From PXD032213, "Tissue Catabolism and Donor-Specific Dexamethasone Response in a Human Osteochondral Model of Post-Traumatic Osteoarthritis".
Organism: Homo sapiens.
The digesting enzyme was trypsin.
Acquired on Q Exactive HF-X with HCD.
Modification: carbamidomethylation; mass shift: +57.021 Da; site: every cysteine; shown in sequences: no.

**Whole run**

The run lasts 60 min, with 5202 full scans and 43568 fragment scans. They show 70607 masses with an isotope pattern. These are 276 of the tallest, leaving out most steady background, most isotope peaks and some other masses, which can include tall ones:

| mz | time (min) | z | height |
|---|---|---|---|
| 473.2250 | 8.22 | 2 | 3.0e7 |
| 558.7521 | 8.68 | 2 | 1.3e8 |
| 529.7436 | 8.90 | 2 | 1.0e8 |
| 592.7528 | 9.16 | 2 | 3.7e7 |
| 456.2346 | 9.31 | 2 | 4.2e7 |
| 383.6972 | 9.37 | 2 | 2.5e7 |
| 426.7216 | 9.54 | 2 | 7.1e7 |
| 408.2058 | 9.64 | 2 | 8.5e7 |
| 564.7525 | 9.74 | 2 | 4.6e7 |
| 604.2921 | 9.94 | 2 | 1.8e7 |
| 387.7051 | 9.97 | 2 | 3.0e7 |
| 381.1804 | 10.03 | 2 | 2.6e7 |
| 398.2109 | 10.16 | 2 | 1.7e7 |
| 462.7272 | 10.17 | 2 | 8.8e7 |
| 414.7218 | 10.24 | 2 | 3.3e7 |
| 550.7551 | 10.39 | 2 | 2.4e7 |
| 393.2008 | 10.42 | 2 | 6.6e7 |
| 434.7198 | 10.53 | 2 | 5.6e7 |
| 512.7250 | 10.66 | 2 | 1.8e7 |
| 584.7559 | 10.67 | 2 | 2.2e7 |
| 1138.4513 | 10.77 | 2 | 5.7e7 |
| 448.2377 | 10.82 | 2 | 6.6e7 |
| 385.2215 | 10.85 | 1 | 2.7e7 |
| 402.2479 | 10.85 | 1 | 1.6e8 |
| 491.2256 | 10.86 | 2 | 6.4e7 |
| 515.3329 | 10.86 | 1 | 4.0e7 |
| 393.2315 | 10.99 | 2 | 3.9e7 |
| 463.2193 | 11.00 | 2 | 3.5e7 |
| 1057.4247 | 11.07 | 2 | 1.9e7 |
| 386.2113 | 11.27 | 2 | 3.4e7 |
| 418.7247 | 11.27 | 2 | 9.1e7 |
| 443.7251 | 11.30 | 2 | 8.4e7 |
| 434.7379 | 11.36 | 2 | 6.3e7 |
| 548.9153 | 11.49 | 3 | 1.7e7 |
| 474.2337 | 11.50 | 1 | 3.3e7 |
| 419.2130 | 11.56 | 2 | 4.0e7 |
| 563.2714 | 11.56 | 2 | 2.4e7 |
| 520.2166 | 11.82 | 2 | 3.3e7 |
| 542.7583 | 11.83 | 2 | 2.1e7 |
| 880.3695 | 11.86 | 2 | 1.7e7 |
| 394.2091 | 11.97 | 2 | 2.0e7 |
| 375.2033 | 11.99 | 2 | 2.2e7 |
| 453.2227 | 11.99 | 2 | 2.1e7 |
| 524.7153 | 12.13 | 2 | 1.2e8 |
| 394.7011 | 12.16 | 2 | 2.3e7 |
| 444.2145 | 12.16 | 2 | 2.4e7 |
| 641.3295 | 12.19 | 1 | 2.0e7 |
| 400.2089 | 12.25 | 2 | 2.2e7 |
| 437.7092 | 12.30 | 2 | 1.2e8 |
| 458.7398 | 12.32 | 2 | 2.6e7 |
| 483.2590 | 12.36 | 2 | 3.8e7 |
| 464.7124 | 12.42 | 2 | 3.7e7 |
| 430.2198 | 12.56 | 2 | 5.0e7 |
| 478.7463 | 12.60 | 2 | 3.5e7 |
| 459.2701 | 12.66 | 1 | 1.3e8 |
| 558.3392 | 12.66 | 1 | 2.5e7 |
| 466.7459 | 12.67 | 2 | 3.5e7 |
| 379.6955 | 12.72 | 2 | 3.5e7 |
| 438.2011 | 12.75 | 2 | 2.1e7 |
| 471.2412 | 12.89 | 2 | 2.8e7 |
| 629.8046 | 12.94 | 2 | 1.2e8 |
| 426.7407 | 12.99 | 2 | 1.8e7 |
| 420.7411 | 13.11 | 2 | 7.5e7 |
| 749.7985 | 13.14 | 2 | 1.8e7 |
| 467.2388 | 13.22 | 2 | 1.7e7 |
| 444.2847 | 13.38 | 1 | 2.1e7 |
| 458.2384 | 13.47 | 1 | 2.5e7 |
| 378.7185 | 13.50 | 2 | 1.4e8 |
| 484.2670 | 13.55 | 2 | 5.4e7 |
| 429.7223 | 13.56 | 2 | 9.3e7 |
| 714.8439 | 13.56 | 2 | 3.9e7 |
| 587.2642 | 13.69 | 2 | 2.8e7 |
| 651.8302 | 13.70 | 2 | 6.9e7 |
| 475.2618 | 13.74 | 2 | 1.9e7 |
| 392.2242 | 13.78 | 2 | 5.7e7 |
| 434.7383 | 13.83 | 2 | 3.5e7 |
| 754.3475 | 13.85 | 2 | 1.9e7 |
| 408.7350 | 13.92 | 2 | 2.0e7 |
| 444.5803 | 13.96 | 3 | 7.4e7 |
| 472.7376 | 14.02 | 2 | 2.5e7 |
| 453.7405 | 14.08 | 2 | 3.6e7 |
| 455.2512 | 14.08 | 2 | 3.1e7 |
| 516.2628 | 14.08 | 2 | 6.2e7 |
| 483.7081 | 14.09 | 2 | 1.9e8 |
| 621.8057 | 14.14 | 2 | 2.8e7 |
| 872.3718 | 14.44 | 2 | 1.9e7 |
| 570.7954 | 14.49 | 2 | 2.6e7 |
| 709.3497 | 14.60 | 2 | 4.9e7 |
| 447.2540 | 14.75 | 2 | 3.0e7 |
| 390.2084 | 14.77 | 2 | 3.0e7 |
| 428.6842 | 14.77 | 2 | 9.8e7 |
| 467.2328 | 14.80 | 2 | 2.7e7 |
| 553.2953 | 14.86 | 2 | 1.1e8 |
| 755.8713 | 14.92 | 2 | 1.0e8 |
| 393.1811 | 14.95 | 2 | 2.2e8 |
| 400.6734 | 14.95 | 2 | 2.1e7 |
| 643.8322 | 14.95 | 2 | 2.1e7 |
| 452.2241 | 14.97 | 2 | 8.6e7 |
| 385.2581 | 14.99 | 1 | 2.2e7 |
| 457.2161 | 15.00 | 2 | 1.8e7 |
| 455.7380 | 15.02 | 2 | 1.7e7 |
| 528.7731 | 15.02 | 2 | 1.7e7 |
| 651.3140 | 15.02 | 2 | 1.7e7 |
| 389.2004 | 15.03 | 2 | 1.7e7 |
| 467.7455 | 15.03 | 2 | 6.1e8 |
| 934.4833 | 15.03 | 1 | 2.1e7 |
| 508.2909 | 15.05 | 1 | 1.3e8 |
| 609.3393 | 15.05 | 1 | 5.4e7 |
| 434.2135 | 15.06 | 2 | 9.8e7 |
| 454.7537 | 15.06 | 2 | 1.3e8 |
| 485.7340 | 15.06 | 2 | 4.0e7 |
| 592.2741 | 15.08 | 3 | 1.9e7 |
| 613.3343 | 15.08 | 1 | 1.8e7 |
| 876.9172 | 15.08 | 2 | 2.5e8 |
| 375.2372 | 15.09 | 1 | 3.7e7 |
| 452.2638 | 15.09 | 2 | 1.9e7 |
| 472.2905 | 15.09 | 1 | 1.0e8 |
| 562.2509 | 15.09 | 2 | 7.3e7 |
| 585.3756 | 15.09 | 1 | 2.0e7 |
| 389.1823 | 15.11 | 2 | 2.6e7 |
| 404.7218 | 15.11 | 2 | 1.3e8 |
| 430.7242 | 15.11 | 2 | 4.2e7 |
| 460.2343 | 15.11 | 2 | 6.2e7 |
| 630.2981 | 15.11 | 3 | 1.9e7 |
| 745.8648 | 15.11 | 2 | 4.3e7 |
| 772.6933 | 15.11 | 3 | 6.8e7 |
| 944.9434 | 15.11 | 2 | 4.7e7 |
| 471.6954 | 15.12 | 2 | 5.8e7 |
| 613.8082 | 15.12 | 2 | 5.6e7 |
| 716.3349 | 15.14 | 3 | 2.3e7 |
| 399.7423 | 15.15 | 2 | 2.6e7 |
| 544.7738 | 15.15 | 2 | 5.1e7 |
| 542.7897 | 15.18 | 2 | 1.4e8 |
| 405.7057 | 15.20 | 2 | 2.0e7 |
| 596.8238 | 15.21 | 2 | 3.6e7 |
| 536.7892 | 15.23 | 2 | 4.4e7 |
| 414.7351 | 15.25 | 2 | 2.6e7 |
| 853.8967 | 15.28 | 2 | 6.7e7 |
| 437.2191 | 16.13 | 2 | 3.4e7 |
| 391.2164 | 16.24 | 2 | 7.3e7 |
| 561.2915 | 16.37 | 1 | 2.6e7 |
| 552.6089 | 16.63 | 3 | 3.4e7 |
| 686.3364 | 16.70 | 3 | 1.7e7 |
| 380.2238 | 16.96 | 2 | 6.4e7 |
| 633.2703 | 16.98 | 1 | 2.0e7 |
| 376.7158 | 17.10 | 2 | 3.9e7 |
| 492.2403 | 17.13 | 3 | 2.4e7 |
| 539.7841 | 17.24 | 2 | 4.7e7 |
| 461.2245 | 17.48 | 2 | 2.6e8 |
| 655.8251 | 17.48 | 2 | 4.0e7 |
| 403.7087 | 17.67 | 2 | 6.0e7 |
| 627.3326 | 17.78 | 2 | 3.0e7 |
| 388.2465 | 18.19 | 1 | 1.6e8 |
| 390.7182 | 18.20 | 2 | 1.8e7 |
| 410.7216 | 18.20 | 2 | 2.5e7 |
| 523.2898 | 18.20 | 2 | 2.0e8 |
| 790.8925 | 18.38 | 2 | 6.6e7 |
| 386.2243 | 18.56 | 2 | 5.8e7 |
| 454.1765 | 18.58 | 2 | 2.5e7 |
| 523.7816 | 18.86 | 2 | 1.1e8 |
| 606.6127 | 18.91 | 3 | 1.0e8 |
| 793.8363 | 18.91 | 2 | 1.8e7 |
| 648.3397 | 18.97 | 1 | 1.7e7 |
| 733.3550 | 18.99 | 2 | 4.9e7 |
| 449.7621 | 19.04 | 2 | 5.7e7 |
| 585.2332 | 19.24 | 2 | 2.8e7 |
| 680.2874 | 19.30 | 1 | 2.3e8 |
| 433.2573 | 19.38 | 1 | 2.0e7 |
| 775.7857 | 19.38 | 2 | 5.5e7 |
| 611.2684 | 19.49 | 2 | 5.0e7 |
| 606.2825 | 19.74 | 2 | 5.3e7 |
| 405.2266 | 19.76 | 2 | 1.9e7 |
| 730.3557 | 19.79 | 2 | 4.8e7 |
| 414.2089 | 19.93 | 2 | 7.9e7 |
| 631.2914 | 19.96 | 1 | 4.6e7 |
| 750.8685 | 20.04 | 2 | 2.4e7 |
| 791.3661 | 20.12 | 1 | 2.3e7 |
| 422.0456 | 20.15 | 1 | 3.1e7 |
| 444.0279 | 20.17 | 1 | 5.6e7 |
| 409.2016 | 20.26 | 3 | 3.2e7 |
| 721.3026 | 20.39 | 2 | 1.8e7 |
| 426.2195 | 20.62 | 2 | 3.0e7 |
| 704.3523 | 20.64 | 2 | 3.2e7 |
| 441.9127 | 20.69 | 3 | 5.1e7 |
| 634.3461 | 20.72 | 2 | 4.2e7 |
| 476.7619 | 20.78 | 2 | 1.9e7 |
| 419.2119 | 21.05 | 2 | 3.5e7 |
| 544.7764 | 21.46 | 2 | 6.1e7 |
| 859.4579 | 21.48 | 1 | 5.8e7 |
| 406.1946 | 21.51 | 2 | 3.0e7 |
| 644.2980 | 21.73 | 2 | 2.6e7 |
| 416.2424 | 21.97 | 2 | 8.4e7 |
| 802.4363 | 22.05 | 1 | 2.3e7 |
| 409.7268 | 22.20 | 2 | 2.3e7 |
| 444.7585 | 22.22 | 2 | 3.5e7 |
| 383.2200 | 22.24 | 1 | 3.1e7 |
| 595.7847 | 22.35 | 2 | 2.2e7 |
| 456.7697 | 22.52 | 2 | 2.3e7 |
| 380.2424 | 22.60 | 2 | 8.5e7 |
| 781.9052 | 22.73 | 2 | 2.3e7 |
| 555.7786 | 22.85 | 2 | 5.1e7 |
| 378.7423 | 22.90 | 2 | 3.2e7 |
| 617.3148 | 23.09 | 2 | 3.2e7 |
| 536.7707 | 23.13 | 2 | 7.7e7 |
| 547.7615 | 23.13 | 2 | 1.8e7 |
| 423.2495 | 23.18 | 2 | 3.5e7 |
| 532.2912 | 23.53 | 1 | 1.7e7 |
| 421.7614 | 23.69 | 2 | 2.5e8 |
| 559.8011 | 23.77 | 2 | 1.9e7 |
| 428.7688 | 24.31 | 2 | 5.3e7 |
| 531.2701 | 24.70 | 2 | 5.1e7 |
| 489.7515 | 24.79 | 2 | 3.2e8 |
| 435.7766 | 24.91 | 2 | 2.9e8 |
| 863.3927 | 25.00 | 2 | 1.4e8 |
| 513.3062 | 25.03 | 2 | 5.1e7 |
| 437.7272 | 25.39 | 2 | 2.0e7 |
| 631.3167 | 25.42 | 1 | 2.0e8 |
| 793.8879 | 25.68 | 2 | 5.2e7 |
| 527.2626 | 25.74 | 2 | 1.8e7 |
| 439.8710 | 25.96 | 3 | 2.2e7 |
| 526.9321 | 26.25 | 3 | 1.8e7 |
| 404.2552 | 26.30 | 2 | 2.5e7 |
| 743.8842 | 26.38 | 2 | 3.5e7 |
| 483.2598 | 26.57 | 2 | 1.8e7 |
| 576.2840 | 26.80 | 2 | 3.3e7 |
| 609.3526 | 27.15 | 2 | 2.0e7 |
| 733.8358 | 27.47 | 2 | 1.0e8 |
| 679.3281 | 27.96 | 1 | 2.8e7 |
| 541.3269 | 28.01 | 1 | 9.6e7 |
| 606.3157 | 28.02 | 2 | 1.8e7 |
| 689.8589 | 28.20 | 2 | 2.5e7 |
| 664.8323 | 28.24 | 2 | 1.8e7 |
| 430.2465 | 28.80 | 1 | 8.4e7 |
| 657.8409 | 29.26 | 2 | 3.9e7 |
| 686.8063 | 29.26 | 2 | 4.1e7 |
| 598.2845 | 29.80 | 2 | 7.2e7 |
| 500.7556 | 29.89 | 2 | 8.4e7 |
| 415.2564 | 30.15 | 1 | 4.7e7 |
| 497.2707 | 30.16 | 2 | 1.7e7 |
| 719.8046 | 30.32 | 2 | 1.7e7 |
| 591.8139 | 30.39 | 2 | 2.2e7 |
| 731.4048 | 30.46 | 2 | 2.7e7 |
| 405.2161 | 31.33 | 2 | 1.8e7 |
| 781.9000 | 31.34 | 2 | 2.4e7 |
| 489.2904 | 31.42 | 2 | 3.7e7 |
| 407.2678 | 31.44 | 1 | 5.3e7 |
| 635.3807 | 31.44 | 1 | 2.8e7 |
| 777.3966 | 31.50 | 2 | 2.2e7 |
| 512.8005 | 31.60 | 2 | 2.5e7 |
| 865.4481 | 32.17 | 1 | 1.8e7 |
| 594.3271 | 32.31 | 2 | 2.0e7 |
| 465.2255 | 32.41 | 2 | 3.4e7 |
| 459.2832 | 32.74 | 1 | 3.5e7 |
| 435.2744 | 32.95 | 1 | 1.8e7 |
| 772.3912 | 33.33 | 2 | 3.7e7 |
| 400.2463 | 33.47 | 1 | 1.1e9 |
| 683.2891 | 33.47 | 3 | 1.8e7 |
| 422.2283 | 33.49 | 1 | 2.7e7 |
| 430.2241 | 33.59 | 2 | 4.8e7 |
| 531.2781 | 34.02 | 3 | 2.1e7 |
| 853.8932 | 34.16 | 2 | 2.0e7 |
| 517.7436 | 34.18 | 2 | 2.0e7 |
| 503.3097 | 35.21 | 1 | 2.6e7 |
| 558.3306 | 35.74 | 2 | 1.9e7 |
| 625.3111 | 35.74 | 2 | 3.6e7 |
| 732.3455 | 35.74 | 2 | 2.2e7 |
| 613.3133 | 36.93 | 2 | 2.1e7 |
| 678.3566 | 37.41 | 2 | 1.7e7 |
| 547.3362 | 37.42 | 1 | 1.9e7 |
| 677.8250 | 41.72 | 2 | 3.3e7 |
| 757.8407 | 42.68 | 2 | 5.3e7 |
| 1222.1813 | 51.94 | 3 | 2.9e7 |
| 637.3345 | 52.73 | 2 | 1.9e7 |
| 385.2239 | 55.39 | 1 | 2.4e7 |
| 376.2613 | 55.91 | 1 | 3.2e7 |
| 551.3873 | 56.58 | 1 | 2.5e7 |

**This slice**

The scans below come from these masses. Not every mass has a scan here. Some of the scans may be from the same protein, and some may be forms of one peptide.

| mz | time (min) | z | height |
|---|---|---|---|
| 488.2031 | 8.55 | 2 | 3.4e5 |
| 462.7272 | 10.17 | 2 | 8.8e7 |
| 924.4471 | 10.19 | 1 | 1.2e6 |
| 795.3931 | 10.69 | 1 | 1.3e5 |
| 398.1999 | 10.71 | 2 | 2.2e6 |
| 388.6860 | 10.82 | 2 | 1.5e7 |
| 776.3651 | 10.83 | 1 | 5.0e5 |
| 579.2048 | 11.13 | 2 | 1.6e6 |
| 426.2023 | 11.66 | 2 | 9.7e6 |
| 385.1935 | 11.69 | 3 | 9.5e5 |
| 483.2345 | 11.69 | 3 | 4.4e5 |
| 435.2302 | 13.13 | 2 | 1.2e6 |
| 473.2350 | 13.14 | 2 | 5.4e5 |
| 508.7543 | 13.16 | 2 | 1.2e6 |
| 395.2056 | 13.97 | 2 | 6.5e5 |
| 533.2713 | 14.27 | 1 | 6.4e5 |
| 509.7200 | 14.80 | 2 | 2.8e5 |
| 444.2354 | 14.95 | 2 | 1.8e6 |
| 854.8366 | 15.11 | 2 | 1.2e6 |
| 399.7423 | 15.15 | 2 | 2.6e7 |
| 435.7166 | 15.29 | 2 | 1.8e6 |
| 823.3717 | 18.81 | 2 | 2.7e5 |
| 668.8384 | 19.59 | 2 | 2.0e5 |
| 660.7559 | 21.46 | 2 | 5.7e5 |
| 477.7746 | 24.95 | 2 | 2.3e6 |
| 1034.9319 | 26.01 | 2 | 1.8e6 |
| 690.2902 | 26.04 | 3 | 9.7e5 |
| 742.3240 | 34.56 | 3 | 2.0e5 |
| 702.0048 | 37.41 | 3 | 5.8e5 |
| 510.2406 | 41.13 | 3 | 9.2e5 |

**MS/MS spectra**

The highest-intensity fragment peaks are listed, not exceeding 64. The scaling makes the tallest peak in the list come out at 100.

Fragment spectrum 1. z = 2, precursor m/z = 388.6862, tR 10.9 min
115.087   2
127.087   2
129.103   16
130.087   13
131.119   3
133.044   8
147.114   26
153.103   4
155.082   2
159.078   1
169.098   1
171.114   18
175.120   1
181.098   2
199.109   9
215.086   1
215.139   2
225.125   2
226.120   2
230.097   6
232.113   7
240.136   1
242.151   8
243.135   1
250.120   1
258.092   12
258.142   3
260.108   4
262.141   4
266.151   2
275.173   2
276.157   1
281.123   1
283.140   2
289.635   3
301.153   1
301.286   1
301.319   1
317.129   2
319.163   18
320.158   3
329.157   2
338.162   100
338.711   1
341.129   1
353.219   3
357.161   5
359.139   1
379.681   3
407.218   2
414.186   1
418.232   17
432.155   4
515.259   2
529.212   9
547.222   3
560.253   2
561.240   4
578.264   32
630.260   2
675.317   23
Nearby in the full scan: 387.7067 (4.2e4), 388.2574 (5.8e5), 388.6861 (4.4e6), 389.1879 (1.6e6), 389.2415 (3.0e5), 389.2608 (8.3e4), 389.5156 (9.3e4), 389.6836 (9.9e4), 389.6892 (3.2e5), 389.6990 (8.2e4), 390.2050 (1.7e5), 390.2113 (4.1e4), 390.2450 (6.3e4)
Sequences that fit:
* TPCVGDK, confident, 99%
Protein: Aggrecan core protein (ACAN, P16112)
Labelled peaks: 129.103 [y1-H2O], 130.087 [y1-NH3], 133.044 [imm. C(cam)], 147.114 [y1], 171.114 [a2], 181.098 [b2-H2O], 199.109 [b2], 230.097 [int PC-CO], 232.113 [int CV-CO], 258.092 [int PC], 260.108 [int CV], 262.141 [y2], 281.123 [y5-NH3^2], 289.635 [y5^2], 301.153 [y3-H2O], 317.129 [int CVG], 319.163 [y3], 329.157 [y6-H2O^2], 338.162 [y6^2], 341.129 [b3-H2O], 357.161 [int PCV], 359.139 [b3], 379.681 [precursor-H2O^2], 414.186 [int PCVG], 418.232 [y4], 432.155 [int CVGD], 529.212 [int PCVGD], 560.253 [y5-H2O], 561.240 [y5-NH3], 578.264 [y5], 630.260 [b6], 675.317 [y6]

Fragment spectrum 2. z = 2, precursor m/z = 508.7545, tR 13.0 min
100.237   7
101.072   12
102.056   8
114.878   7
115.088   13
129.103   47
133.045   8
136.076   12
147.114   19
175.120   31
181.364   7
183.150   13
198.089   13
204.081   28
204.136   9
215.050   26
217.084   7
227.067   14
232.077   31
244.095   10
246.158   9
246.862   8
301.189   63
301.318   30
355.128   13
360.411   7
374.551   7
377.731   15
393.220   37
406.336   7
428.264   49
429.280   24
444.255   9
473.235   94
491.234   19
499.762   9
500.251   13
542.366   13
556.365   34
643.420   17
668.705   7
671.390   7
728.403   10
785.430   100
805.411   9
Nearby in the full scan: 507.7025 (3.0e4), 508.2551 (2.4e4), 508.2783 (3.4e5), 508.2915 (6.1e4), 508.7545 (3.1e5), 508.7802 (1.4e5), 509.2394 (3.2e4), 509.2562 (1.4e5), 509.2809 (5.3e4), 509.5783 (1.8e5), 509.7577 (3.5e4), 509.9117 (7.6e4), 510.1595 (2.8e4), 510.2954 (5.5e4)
Sequences that fit:
* ACGGDKPGVR, confident, 99%
Protein: Aggrecan core protein (ACAN, P16112)
Labelled peaks: 133.045 [imm. C(cam)], 175.120 [y1], 204.081 [a2], 232.077 [b2], 393.220 [y8^2], 428.264 [y4], 473.235 [y9^2], 556.365 [y5], 671.390 [y6], 728.403 [y7], 785.430 [y8]

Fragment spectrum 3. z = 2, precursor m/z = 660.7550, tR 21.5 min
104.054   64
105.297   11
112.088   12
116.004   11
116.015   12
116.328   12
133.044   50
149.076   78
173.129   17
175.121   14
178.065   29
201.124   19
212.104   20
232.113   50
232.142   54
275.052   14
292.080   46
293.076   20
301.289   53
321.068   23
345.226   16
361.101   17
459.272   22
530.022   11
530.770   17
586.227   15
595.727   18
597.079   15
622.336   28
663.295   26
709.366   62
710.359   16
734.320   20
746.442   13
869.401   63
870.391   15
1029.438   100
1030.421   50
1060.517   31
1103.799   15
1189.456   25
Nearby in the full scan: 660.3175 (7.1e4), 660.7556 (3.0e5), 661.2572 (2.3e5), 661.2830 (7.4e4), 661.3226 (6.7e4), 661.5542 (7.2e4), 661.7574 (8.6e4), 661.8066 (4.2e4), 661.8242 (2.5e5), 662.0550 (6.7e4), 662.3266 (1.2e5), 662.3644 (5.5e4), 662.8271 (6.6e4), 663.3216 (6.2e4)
Sequences that fit:
* MCCCSYNIGR, confident, 99%
Protein: Fibrillin-1 (FBN1, P35555)
Labelled peaks: 104.054 [imm. M], 112.088 [imm. R-NH3], 133.044 [imm. C(cam)], 175.121 [y1], 232.142 [y2], 292.080 [b2], 293.076 [int CC-CO], 321.068 [int CC], 345.226 [y3], 459.272 [y4], 586.227 [y9-H2O^2], 622.336 [y5], 709.366 [y6], 710.359 [y6 isotope], 869.401 [y7], 870.391 [y7 isotope], 1029.438 [y8], 1189.456 [y9]

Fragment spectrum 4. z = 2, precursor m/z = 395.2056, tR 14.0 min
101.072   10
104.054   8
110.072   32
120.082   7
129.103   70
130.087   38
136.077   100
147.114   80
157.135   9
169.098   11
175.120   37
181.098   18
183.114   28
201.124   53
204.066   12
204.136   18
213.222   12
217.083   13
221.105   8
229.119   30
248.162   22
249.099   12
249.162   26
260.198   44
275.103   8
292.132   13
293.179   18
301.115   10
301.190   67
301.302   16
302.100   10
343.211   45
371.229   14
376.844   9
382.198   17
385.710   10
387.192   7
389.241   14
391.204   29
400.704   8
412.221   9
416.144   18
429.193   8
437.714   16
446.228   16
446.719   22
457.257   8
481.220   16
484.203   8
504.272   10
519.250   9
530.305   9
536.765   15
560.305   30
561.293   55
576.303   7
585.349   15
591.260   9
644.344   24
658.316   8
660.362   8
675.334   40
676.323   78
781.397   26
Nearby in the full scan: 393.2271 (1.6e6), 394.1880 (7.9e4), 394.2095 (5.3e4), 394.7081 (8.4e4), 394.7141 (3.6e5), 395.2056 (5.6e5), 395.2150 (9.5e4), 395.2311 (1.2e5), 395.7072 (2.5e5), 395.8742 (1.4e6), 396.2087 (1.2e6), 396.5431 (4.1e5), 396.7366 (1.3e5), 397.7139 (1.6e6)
Sequences that fit:
* LDGN[Deamidated]EIK, confident, 99%
Protein: Fibromodulin (FMOD, Q06828) (or a close relative)
Labelled peaks: 129.103 [y1-H2O], 130.087 [y1-NH3], 147.114 [y1], 201.124 [a2], 229.119 [b2], 260.198 [y2], 302.100 [int GN[Deamidated]E], 371.229 [y3-H2O], 389.241 [y3], 504.272 [y4], 561.293 [y5], 658.316 [y6-H2O], 676.323 [y6]

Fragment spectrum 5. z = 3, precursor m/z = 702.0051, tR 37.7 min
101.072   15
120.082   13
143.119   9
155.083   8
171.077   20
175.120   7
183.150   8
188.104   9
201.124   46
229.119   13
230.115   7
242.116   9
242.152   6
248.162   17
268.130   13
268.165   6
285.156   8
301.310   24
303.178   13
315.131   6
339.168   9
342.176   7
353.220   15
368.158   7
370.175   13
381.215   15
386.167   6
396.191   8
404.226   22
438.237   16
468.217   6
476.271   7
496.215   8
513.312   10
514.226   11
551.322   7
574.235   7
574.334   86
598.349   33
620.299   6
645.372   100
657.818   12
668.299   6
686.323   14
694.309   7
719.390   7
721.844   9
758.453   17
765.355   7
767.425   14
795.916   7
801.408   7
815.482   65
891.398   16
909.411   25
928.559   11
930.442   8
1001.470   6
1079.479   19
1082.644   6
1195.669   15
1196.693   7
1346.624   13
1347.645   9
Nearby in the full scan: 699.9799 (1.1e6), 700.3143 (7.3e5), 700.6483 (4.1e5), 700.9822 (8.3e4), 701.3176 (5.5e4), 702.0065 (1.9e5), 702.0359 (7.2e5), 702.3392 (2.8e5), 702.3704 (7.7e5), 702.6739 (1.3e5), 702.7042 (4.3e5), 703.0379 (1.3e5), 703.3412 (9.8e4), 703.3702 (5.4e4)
Sequences that fit:
* DIQTGFAGPSEAESTHLDTK, fairly confident, 90%
Protein: Matrix extracellular phosphoglycoprotein (MEPE, Q9NQ76)
Labelled peaks: 101.072 [imm. Q], 120.082 [imm. F], 201.124 [a2], 229.119 [b2], 248.162 [y2], 339.168 [b3-H2O], 476.271 [y4], 657.818 [y12^2], 686.323 [y13^2], 721.844 [y14^2], 801.408 [y7], 930.442 [y8], 1001.470 [y9]

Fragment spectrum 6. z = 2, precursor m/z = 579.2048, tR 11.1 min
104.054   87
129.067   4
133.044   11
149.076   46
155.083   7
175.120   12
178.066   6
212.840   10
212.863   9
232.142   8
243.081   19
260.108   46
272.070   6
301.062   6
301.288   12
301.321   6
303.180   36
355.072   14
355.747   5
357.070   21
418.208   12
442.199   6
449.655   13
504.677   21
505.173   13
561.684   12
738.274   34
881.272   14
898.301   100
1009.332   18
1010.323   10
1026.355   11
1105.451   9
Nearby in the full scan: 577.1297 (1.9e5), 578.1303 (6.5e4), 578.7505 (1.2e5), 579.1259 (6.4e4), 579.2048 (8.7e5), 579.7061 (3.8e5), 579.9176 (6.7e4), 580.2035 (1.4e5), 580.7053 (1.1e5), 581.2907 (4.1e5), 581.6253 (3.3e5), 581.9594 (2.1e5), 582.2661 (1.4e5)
Sequences that fit:
* MQCCCDAGR, confident, 99%
Protein: Fibrillin-1 (FBN1, P35555)
Labelled peaks: 104.054 [imm. M], 129.067 [int AG], 133.044 [imm. C(cam)], 175.120 [y1], 232.142 [y2], 243.081 [b2-NH3], 260.108 [b2], 303.180 [y3], 418.208 [y4], 449.655 [y7^2], 504.677 [y8-H2O^2], 505.173 [y8-NH3^2], 738.274 [y6], 881.272 [y7-NH3], 898.301 [y7], 1009.332 [y8-NH3], 1010.323 [y8-NH3 isotope], 1026.355 [y8]

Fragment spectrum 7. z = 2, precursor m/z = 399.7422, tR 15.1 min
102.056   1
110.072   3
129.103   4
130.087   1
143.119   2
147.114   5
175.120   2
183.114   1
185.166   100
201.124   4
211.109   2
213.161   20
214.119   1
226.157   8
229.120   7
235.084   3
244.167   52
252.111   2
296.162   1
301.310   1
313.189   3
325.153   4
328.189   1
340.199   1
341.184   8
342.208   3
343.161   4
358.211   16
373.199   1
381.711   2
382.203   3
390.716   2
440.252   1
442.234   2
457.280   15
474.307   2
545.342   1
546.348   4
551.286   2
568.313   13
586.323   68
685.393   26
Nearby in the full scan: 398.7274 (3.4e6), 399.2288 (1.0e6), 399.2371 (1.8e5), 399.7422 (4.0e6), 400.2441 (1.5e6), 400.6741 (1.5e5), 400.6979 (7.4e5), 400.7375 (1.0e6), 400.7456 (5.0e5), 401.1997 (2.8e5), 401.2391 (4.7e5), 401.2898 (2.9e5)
Sequences that fit:
* LVEVNPK, confident, 99%
Protein: Plastin-2 (LCP1, P13796) (or a close relative)
Labelled peaks: 102.056 [imm. E], 129.103 [y1-H2O], 130.087 [y1-NH3], 147.114 [y1], 185.166 [a2], 201.124 [int VE-CO], 211.109 [int VE-H2O], 213.161 [b2], 214.119 [int VN], 226.157 [y2-H2O], 229.120 [int VE], 244.167 [y2], 325.153 [int EVN-H2O], 328.189 [int VEV], 340.199 [y3-H2O], 341.184 [y3-NH3], 342.208 [b3], 343.161 [int EVN], 358.211 [y3], 440.252 [y4-NH3], 442.234 [int VEVN], 457.280 [y4], 568.313 [y5-H2O], 586.323 [y5], 685.393 [y6]

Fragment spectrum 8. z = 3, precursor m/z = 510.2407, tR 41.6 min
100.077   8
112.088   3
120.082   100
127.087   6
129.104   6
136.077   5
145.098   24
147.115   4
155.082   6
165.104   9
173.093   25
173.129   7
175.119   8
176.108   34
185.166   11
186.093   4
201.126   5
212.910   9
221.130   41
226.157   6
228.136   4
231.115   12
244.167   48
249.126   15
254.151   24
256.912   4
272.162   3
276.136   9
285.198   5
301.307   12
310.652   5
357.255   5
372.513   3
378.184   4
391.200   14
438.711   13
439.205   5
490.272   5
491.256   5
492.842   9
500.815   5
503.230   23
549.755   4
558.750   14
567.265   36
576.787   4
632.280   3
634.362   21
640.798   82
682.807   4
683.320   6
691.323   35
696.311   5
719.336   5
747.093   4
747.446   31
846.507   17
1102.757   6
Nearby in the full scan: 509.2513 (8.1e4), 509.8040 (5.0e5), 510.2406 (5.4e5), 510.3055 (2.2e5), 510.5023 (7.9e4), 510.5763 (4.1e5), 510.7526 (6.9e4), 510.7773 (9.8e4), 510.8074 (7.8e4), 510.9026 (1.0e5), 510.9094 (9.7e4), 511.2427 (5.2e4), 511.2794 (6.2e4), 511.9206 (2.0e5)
Sequences that fit:
* FTFQEAANECRR, confident, 99%
Protein: Aggrecan core protein (ACAN, P16112)
Labelled peaks: 112.088 [imm. R-NH3], 120.082 [imm. F], 175.119 [y1], 186.093 [int AN], 221.130 [a2], 231.115 [b2-H2O], 249.126 [b2], 276.136 [int FQ], 310.652 [y4^2], 378.184 [b3-H2O], 438.711 [y7^2], 439.205 [y7^2 isotope], 491.256 [y3], 503.230 [y8^2], 558.750 [y9-NH3^2], 567.265 [y9^2], 632.280 [y10-NH3^2], 640.798 [y10^2], 682.807 [y11-NH3^2], 691.323 [y11^2]

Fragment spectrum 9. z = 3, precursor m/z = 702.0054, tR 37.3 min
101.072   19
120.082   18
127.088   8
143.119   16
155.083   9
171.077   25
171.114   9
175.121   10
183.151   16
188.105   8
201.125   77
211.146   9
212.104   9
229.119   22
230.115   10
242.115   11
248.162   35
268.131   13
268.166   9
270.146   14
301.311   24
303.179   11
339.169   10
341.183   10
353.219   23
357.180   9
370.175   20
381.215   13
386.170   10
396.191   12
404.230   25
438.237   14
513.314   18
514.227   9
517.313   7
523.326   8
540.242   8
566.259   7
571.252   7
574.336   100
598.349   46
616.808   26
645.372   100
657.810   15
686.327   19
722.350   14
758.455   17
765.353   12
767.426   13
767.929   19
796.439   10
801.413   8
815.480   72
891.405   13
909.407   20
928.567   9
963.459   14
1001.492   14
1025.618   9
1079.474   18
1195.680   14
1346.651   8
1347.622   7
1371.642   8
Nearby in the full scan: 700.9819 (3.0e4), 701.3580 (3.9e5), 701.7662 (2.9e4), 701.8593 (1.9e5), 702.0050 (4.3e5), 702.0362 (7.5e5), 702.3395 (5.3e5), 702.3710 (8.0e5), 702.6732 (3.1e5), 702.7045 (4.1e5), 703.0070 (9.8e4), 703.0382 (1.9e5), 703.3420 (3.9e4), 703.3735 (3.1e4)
Same precursor as scan 5 and at about the same time. Recurring here: that scan's b2, y2, y7, y9, y12^2 and y13^2.
Sequences that fit:
* DIQTGFAGPSEAESTHLDTK, fairly confident, 90%
Protein: Matrix extracellular phosphoglycoprotein (MEPE, Q9NQ76)
Labelled peaks: 101.072 [imm. Q], 120.082 [imm. F], 201.125 [a2], 229.119 [b2], 248.162 [y2], 339.169 [b3-H2O], 357.180 [b3], 657.810 [y12^2], 686.327 [y13^2], 801.413 [y7], 1001.492 [y9], 1371.642 [y13]

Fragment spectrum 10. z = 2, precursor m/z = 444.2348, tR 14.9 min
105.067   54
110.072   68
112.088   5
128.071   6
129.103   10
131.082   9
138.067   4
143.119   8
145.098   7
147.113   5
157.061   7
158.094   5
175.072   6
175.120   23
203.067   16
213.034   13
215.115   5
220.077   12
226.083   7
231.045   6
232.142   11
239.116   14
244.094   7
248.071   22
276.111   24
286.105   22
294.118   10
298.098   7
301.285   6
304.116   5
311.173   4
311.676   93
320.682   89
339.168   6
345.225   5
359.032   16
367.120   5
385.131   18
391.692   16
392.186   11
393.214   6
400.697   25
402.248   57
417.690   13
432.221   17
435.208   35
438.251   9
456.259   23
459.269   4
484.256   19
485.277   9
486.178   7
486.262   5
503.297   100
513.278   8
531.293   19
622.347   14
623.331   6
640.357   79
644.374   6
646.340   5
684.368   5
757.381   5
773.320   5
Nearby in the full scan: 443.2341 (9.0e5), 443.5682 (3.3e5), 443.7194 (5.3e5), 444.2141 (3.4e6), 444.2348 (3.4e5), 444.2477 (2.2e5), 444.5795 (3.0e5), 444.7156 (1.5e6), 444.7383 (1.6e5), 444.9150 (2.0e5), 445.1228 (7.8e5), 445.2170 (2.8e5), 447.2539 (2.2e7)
Sequences that fit:
* ENIVQER, fairly confident, 90%
Protein: Matrix extracellular phosphoglycoprotein (MEPE, Q9NQ76)
Labelled peaks: 112.088 [imm. R-NH3], 158.094 [y1-NH3], 175.120 [y1], 226.083 [b2-H2O], 244.094 [b2], 339.168 [b3-H2O], 432.221 [y3], 513.278 [y4-H2O], 531.293 [y4], 644.374 [y5]

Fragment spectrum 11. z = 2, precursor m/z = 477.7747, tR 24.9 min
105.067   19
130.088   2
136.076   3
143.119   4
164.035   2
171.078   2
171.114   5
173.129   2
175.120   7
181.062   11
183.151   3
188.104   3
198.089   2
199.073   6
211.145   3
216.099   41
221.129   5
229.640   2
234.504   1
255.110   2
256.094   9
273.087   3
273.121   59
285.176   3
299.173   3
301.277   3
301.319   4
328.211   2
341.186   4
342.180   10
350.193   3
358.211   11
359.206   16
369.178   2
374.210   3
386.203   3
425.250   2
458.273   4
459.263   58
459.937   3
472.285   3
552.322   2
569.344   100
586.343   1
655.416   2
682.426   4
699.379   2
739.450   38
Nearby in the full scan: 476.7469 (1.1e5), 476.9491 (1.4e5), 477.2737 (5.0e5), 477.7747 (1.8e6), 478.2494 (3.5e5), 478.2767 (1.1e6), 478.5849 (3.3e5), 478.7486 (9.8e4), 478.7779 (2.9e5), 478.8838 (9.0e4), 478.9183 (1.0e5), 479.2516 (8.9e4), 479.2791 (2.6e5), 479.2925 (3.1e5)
Sequences that fit:
* SQGLPIPSR, confident, 99%
Protein: Matrix extracellular phosphoglycoprotein (MEPE, Q9NQ76)
Labelled peaks: 143.119 [int GL-CO], 171.114 [int GL], 175.120 [y1], 183.151 [int LP-CO], 188.104 [a2], 198.089 [b2-H2O], 199.073 [b2-NH3], 211.145 [int LP], 216.099 [b2], 255.110 [b3-H2O], 256.094 [b3-NH3], 273.121 [b3], 285.176 [y5^2], 299.173 [int QGL], 342.180 [y3-NH3], 358.211 [a4], 359.206 [y3], 369.178 [b4-NH3], 386.203 [b4], 425.250 [y8-H2O^2], 472.285 [y4], 552.322 [y5-NH3], 569.344 [y5], 682.426 [y6], 739.450 [y7]

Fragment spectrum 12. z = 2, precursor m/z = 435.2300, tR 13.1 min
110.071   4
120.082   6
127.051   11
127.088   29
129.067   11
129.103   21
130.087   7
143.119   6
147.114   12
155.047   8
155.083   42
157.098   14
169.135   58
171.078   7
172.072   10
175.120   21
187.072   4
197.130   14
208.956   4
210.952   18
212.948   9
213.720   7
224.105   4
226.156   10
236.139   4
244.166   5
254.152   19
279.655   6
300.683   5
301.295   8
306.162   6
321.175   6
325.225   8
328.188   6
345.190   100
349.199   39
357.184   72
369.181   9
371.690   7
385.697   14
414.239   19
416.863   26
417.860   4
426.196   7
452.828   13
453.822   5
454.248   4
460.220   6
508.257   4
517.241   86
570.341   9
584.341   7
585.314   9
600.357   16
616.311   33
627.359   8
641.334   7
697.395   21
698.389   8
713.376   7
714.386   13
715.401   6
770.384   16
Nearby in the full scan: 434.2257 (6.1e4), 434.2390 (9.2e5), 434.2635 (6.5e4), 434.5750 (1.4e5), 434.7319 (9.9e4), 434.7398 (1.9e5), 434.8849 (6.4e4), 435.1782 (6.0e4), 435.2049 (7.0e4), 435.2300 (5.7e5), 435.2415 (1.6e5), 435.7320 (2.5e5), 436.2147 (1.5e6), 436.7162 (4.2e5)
Sequences that fit:
* VGPVGDP[Oxidation]GR, leaning, 75%
Protein: Collagen alpha-1(IX) chain (COL9A1, P20849), if the peptide is right
Labelled peaks: 127.088 [int GP-CO], 129.103 [a2], 155.083 [int GP], 157.098 [b2], 169.135 [int PV-CO], 171.078 [int P[Oxidation]G], 175.120 [y1], 197.130 [int PV], 226.156 [a3], 236.139 [b3-H2O], 254.152 [b3], 345.190 [y3], 357.184 [y7^2], 369.181 [int PVGD], 385.697 [y8^2], 460.220 [y4], 517.241 [y5], 616.311 [y6], 770.384 [y8]

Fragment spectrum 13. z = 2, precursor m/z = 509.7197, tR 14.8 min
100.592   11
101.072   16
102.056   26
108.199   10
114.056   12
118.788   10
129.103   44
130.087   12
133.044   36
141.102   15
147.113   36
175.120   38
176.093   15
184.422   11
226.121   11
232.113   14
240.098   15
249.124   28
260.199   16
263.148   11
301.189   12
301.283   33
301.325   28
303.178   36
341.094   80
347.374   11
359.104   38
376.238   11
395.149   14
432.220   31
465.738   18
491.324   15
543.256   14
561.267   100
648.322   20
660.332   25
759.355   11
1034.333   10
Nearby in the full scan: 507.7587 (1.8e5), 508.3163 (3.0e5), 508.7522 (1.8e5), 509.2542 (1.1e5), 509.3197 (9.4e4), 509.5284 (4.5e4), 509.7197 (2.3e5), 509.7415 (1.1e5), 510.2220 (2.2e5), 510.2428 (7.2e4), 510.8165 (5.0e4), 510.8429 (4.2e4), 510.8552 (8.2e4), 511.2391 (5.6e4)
Sequences that fit:
* [Gln->pyro-Glu]-QSCVEEQR, confident, 99%
Protein: Matrix extracellular phosphoglycoprotein (MEPE, Q9NQ76)
Labelled peaks: 101.072 [imm. Q], 102.056 [imm. E], 133.044 [imm. C(cam)], 175.120 [y1], 303.178 [y2], 341.094 [b3-H2O], 359.104 [b3], 432.220 [y3], 543.256 [y4-H2O], 561.267 [y4], 660.332 [y5]

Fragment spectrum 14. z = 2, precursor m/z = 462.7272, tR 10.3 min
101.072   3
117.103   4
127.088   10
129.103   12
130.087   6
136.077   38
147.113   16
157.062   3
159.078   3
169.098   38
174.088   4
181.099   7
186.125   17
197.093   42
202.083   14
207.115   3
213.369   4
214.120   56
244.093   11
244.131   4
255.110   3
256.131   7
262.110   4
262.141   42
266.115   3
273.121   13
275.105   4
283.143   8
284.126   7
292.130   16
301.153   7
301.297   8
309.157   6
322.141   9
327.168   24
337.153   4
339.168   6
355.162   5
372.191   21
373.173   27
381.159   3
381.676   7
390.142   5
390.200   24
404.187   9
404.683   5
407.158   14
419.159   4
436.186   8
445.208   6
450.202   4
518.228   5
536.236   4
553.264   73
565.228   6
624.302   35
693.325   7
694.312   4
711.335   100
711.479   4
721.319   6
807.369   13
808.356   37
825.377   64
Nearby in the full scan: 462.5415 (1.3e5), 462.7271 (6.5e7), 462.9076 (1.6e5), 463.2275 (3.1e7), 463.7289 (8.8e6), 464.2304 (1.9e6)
Sequences that fit:
* VNSAYQDK, confident, 99%
Protein: Aggrecan core protein (ACAN, P16112)
Labelled peaks: 101.072 [imm. Q], 129.103 [y1-H2O], 130.087 [y1-NH3], 136.077 [imm. Y], 147.113 [y1], 159.078 [int SA], 174.088 [int NS-CO], 186.125 [a2], 197.093 [b2-NH3], 202.083 [int NS], 214.120 [b2], 244.093 [int QD], 244.131 [y2-H2O], 255.110 [int NSA-H2O], 262.141 [y2], 273.121 [int NSA], 283.143 [b3-H2O], 284.126 [b3-NH3], 292.130 [int YQ], 301.153 [b3], 322.141 [int SAY], 355.162 [b4-NH3], 372.191 [b4], 373.173 [y3-NH3], 390.200 [y3], 404.187 [y7-H2O^2], 404.683 [y7-NH3^2], 407.158 [int YQD], 436.186 [int NSAY], 450.202 [int SAYQ], 518.228 [b5-NH3], 536.236 [y4-NH3], 553.264 [y4], 624.302 [y5], 693.325 [y6-H2O], 694.312 [y6-NH3], 711.335 [y6], 807.369 [y7-H2O], 808.356 [y7-NH3], 825.377 [y7]

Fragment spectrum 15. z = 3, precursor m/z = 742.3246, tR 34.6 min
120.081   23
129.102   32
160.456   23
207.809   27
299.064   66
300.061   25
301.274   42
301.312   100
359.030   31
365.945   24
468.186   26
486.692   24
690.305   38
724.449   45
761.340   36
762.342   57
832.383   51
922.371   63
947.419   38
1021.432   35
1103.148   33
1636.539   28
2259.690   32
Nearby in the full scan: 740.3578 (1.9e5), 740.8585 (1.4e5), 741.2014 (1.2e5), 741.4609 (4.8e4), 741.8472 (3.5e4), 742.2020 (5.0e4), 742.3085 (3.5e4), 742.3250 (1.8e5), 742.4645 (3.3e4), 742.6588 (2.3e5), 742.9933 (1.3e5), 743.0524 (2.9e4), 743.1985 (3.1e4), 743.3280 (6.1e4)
Sequences that fit:
* RESESTAADQEVCEEGWNK, fairly confident, 90%
Protein: a variant or close relative of Aggrecan core protein (ACAN, P16112)
Labelled peaks: 129.102 [y1-H2O], 690.305 [b6], 761.340 [b7], 762.342 [y6], 832.383 [b8], 922.371 [y7], 947.419 [b9], 1021.432 [y8]

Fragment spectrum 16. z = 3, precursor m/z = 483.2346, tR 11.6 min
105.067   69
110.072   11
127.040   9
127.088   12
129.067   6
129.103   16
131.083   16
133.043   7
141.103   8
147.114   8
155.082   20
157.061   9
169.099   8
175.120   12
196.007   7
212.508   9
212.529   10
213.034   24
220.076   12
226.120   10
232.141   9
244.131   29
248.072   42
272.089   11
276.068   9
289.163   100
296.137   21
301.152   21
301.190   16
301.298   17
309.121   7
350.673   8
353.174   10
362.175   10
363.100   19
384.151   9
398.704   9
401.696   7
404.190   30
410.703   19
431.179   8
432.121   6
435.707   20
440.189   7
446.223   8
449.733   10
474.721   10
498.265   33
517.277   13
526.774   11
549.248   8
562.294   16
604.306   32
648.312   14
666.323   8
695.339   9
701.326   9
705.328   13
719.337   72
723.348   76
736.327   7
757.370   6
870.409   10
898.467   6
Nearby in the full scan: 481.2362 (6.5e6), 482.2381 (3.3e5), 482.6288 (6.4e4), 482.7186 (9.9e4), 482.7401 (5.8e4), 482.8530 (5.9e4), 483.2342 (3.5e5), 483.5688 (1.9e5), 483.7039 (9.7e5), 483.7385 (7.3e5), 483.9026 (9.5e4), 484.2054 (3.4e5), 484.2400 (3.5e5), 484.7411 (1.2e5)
Sequences that fit:
* KDGPLDMRMDGGR, confident, 99%
Protein: 12S rRNA N(4)-cytidine methyltransferase METTL15 (METTL15, A6NJ78)
Labelled peaks: 175.120 [y1], 226.120 [b2-H2O], 232.141 [y2], 244.131 [b2], 289.163 [y3], 301.152 [b3], 404.190 [y4]

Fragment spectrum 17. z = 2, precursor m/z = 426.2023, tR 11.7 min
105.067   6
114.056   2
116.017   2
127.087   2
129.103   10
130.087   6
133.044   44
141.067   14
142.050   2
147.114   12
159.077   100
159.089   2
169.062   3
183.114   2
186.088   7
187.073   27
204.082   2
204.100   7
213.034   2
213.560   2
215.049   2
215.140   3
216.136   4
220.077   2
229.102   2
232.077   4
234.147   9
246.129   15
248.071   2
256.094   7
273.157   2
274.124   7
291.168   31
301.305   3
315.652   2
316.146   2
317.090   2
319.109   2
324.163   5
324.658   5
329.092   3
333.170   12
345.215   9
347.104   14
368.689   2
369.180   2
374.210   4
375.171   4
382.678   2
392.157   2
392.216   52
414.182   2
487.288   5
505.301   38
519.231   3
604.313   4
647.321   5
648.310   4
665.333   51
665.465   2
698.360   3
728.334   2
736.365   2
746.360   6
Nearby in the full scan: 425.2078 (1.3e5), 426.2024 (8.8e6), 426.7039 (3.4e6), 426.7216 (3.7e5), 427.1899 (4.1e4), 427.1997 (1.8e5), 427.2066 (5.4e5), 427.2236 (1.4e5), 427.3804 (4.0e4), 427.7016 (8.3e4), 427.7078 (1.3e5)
Sequences that fit:
* DACLTGSK, confident, 99%
Protein: Follistatin-related protein 1 (FSTL1, Q12841)
Labelled peaks: 129.103 [y1-H2O], 130.087 [y1-NH3], 133.044 [imm. C(cam)], 147.114 [y1], 159.077 [a2], 169.062 [b2-H2O], 187.073 [b2], 204.082 [int AC-CO], 215.140 [int LT], 216.136 [y2-H2O], 232.077 [int AC], 234.147 [y2], 246.129 [int CL-CO], 273.157 [y3-H2O], 274.124 [int CL], 291.168 [y3], 319.109 [a3], 324.163 [y6-H2O^2], 324.658 [y6-NH3^2], 329.092 [b3-H2O], 333.170 [y6^2], 347.104 [b3], 368.689 [y7^2], 374.210 [y4-H2O], 375.171 [int CLT], 392.216 [y4], 487.288 [y5-H2O], 505.301 [y5], 647.321 [y6-H2O], 648.310 [y6-NH3], 665.333 [y6], 736.365 [y7]

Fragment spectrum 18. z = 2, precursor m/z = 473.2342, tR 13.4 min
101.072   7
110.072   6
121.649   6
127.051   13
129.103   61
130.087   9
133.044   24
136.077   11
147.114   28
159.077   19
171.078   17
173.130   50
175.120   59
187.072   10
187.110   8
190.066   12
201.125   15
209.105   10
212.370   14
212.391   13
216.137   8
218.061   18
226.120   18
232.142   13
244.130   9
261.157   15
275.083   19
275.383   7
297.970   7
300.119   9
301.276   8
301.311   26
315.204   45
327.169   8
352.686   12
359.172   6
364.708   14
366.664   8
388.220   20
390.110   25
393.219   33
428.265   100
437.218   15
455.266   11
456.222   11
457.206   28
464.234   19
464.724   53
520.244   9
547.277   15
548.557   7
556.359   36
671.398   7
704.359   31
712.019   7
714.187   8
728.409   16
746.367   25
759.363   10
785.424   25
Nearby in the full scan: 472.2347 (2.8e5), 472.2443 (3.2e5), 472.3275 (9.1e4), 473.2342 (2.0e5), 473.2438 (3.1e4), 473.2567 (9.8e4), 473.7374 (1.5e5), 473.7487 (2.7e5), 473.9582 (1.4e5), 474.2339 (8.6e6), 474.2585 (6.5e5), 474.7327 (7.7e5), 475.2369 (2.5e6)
Compared with scan 2, the neutral mass is about 71.04 Da lighter. The two peak together, so the shorter may have broken off the longer in the ion source. Recurring here: scan 2's y1, y4, y5, y7, y8 and y8^2.
Sequences that fit:
* CGGDKPGVR, confident, 99%
Protein: Aggrecan core protein (ACAN, P16112)
Labelled peaks: 133.044 [a1], 175.120 [y1], 190.066 [a2], 218.061 [b2], 275.083 [b3], 364.708 [y7^2], 390.110 [b4], 393.219 [y8^2], 428.265 [y4], 464.234 [precursor-H2O^2], 464.724 [precursor-NH3^2], 556.359 [y5], 728.409 [y7], 785.424 [y8]

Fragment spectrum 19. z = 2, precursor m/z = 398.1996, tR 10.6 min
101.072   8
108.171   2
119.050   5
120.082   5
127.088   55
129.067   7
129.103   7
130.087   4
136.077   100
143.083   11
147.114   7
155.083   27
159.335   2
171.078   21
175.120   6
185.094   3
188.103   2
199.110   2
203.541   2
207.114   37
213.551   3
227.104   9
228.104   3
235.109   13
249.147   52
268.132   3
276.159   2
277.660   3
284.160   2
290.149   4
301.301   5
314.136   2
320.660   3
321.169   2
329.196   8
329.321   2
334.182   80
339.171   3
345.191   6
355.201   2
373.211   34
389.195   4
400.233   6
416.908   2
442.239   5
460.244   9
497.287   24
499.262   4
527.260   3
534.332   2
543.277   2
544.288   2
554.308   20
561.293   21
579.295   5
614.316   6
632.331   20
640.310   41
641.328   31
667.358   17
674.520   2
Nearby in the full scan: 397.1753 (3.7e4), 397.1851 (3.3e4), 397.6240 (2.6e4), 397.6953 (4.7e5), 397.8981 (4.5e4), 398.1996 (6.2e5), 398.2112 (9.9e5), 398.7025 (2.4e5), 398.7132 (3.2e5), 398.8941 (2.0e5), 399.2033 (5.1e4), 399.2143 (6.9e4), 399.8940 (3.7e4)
Sequences that fit:
* YATSPEK, confident, 99%
Protein: Aggrecan core protein (ACAN, P16112)
Labelled peaks: 129.103 [y1-H2O], 130.087 [y1-NH3], 136.077 [imm. Y], 147.114 [y1], 207.114 [a2], 235.109 [b2], 276.159 [y2], 314.136 [int SPE], 355.201 [y3-H2O], 373.211 [y3], 389.195 [precursor-H2O^2], 442.239 [y4-H2O], 460.244 [y4], 543.277 [y5-H2O], 561.293 [y5], 614.316 [y6-H2O], 632.331 [y6]

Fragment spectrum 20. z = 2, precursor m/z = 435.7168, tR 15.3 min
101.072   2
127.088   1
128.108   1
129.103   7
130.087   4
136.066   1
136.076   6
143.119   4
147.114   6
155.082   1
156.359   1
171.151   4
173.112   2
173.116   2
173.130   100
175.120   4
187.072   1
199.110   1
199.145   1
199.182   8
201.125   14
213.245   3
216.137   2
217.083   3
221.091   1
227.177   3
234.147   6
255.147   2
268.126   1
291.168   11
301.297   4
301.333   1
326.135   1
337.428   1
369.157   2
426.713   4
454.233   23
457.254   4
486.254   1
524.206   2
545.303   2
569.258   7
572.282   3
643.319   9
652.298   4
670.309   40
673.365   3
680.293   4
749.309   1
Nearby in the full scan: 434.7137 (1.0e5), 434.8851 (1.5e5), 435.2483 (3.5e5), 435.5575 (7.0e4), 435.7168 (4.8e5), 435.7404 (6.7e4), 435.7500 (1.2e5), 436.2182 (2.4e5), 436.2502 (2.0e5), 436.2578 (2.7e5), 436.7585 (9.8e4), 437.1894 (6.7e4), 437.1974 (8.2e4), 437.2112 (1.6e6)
Sequences that fit:
* SLTDYGSK, confident, 99%
Protein: Collagen alpha-3(VI) chain (COL6A3, P12111)
Labelled peaks: 129.103 [y1-H2O], 130.087 [y1-NH3], 136.076 [imm. Y], 147.114 [y1], 173.130 [a2], 201.125 [b2], 216.137 [y2-H2O], 217.083 [int TD], 221.091 [int YG], 234.147 [y2], 291.168 [y3], 426.713 [precursor-H2O^2], 454.233 [y4], 569.258 [y5], 652.298 [y6-H2O], 670.309 [y6]

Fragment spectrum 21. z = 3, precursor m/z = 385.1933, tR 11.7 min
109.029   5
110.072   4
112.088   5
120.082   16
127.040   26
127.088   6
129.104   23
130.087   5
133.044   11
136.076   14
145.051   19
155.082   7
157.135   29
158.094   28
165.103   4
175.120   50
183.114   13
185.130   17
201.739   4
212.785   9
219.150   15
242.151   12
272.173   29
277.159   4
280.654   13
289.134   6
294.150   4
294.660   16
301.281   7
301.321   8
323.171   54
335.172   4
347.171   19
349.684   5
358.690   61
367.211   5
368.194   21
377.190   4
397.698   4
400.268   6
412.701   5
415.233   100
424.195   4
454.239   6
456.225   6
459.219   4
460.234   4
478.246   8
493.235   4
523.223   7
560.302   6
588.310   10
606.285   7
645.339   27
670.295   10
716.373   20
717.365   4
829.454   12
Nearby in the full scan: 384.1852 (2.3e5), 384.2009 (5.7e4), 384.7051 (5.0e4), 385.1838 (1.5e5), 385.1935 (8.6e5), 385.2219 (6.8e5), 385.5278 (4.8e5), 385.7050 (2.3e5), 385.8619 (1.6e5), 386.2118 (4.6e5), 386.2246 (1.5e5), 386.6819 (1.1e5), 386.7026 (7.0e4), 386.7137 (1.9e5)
Sequences that fit:
* GPPGEAGP[Oxidation]KGDR, leaning, 75%
Protein: Collagen alpha-1(IX) chain (COL9A1, P20849), if the peptide is right
Labelled peaks: 112.088 [imm. R-NH3], 127.088 [a2], 155.082 [b2], 158.094 [y1-NH3], 175.120 [y1], 294.660 [y5^2], 323.171 [y6^2], 347.171 [y3], 349.684 [y7-H2O^2], 358.690 [y7^2], 588.310 [y5], 645.339 [y6], 716.373 [y7], 717.365 [y7 isotope]

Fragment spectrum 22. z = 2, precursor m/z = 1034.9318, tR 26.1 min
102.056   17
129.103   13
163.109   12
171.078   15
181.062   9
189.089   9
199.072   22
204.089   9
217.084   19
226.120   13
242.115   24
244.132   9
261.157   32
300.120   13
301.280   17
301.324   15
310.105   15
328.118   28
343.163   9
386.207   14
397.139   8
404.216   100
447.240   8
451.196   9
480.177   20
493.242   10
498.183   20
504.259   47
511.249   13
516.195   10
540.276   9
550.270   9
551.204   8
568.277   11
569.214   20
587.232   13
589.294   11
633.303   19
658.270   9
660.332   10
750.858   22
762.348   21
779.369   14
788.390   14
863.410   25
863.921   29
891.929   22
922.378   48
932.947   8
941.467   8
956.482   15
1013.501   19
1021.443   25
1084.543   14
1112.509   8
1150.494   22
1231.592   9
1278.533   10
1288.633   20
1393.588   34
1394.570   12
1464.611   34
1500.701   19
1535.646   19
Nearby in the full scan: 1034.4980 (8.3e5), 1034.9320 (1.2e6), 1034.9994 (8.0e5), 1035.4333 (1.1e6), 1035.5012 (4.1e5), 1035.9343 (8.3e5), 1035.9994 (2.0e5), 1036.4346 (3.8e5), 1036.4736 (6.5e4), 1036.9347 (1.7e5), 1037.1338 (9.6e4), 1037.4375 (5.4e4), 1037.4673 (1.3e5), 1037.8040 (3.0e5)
Compared with scan 15, this peptide measures about 156.10 Da lighter. The peaks in common include that scan's y6, y7 and y8.
Sequences that fit:
* ESESTAADQEVCEEGWNK, confident, 99%
Protein: a variant or close relative of Aggrecan core protein (ACAN, P16112)
Labelled peaks: 102.056 [a1], 129.103 [y1-H2O], 189.089 [a2], 199.072 [b2-H2O], 217.084 [b2], 244.132 [y2-NH3], 261.157 [y2], 328.118 [b3-H2O], 447.240 [y3], 504.259 [y4], 516.195 [b5-H2O], 587.232 [b6-H2O], 633.303 [y5], 658.270 [b7-H2O], 762.348 [y6], 922.378 [y7], 1021.443 [y8], 1150.494 [y9], 1278.533 [y10], 1393.588 [y11], 1394.570 [y11 isotope], 1464.611 [y12], 1535.646 [y13]

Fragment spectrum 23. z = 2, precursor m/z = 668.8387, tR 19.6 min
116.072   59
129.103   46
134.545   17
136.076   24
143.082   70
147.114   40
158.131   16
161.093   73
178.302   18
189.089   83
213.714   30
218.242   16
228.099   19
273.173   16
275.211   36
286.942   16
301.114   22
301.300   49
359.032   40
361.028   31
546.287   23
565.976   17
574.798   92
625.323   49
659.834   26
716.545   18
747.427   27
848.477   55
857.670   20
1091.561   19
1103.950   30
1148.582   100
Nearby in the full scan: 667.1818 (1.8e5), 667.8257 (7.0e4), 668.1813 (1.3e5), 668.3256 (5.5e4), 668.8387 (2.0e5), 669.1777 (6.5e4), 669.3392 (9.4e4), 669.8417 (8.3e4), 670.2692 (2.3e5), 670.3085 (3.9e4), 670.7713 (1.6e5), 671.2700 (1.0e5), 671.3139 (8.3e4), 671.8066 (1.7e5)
Sequences that fit:
* STGGGETEETLKK, confident, 99%
Protein: Periostin (POSTN, Q15063)
Labelled peaks: 129.103 [y1-H2O], 147.114 [y1], 161.093 [a2], 189.089 [b2], 228.099 [b3-H2O], 275.211 [y2], 301.114 [int GGGE], 546.287 [y10^2], 574.798 [y11^2], 625.323 [y12^2], 659.834 [precursor-H2O^2], 747.427 [y6], 848.477 [y7], 1091.561 [y10], 1148.582 [y11]

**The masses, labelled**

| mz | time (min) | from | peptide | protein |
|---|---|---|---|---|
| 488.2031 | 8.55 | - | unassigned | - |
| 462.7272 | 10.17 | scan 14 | VNSAYQDK | ACAN |
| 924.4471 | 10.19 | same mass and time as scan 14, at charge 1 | VNSAYQDK | ACAN |
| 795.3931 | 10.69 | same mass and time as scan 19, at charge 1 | YATSPEK | ACAN |
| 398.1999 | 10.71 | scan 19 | YATSPEK | ACAN |
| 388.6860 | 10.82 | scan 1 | TPCVGDK | ACAN |
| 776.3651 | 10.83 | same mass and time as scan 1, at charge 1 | TPCVGDK | ACAN |
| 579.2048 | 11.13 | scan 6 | MQCCCDAGR | FBN1 |
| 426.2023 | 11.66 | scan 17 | DACLTGSK | FSTL1 |
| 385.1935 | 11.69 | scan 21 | GPPGEAGP[Oxidation]KGDR (uncertain) | COL9A1, if the peptide is right |
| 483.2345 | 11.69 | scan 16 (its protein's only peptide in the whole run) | KDGPLDMRMDGGR | METTL15 (rests on one peptide) |
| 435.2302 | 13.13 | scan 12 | VGPVGDP[Oxidation]GR (uncertain) | COL9A1, if the peptide is right |
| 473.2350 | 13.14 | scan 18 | CGGDKPGVR | ACAN |
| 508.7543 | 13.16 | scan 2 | ACGGDKPGVR | ACAN |
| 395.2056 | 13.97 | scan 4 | LDGN[Deamidated]EIK | FMOD (or a close relative) |
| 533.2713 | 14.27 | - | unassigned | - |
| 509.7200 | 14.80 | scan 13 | [Gln->pyro-Glu]-QSCVEEQR | MEPE |
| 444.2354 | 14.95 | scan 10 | ENIVQER | MEPE |
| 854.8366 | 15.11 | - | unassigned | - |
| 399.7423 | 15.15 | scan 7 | LVEVNPK | LCP1 (or a close relative) |
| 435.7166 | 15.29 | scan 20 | SLTDYGSK | COL6A3 |
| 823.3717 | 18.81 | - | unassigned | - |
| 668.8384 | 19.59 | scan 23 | STGGGETEETLKK | POSTN |
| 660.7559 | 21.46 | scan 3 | MCCCSYNIGR | FBN1 |
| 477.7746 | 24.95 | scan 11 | SQGLPIPSR | MEPE |
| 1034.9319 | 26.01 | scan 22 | ESESTAADQEVCEEGWNK | a variant or close relative of ACAN |
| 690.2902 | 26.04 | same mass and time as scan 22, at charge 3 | ESESTAADQEVCEEGWNK | a variant or close relative of ACAN |
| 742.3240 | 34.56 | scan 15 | RESESTAADQEVCEEGWNK | a variant or close relative of ACAN |
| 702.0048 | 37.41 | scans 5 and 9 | DIQTGFAGPSEAESTHLDTK | MEPE |
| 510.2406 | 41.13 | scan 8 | FTFQEAANECRR | ACAN |

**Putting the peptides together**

- Scans 1, 2, 8, 14, 15, 18, 19 and 22: 8 peptides of Aggrecan core protein (ACAN, P16112) or of its close relatives.
- Scans 3 and 6: 2 peptides of Fibrillin-1 (FBN1, P35555). These scans cover residues 356-364 and 1718-1727 of its 2871 residues.
- Scans 5, 9, 10, 11 and 13: 4 peptides of Matrix extracellular phosphoglycoprotein (MEPE, Q9NQ76). These scans cover residues 29-36, 62-68, 280-299 and 433-441 of its 525 residues.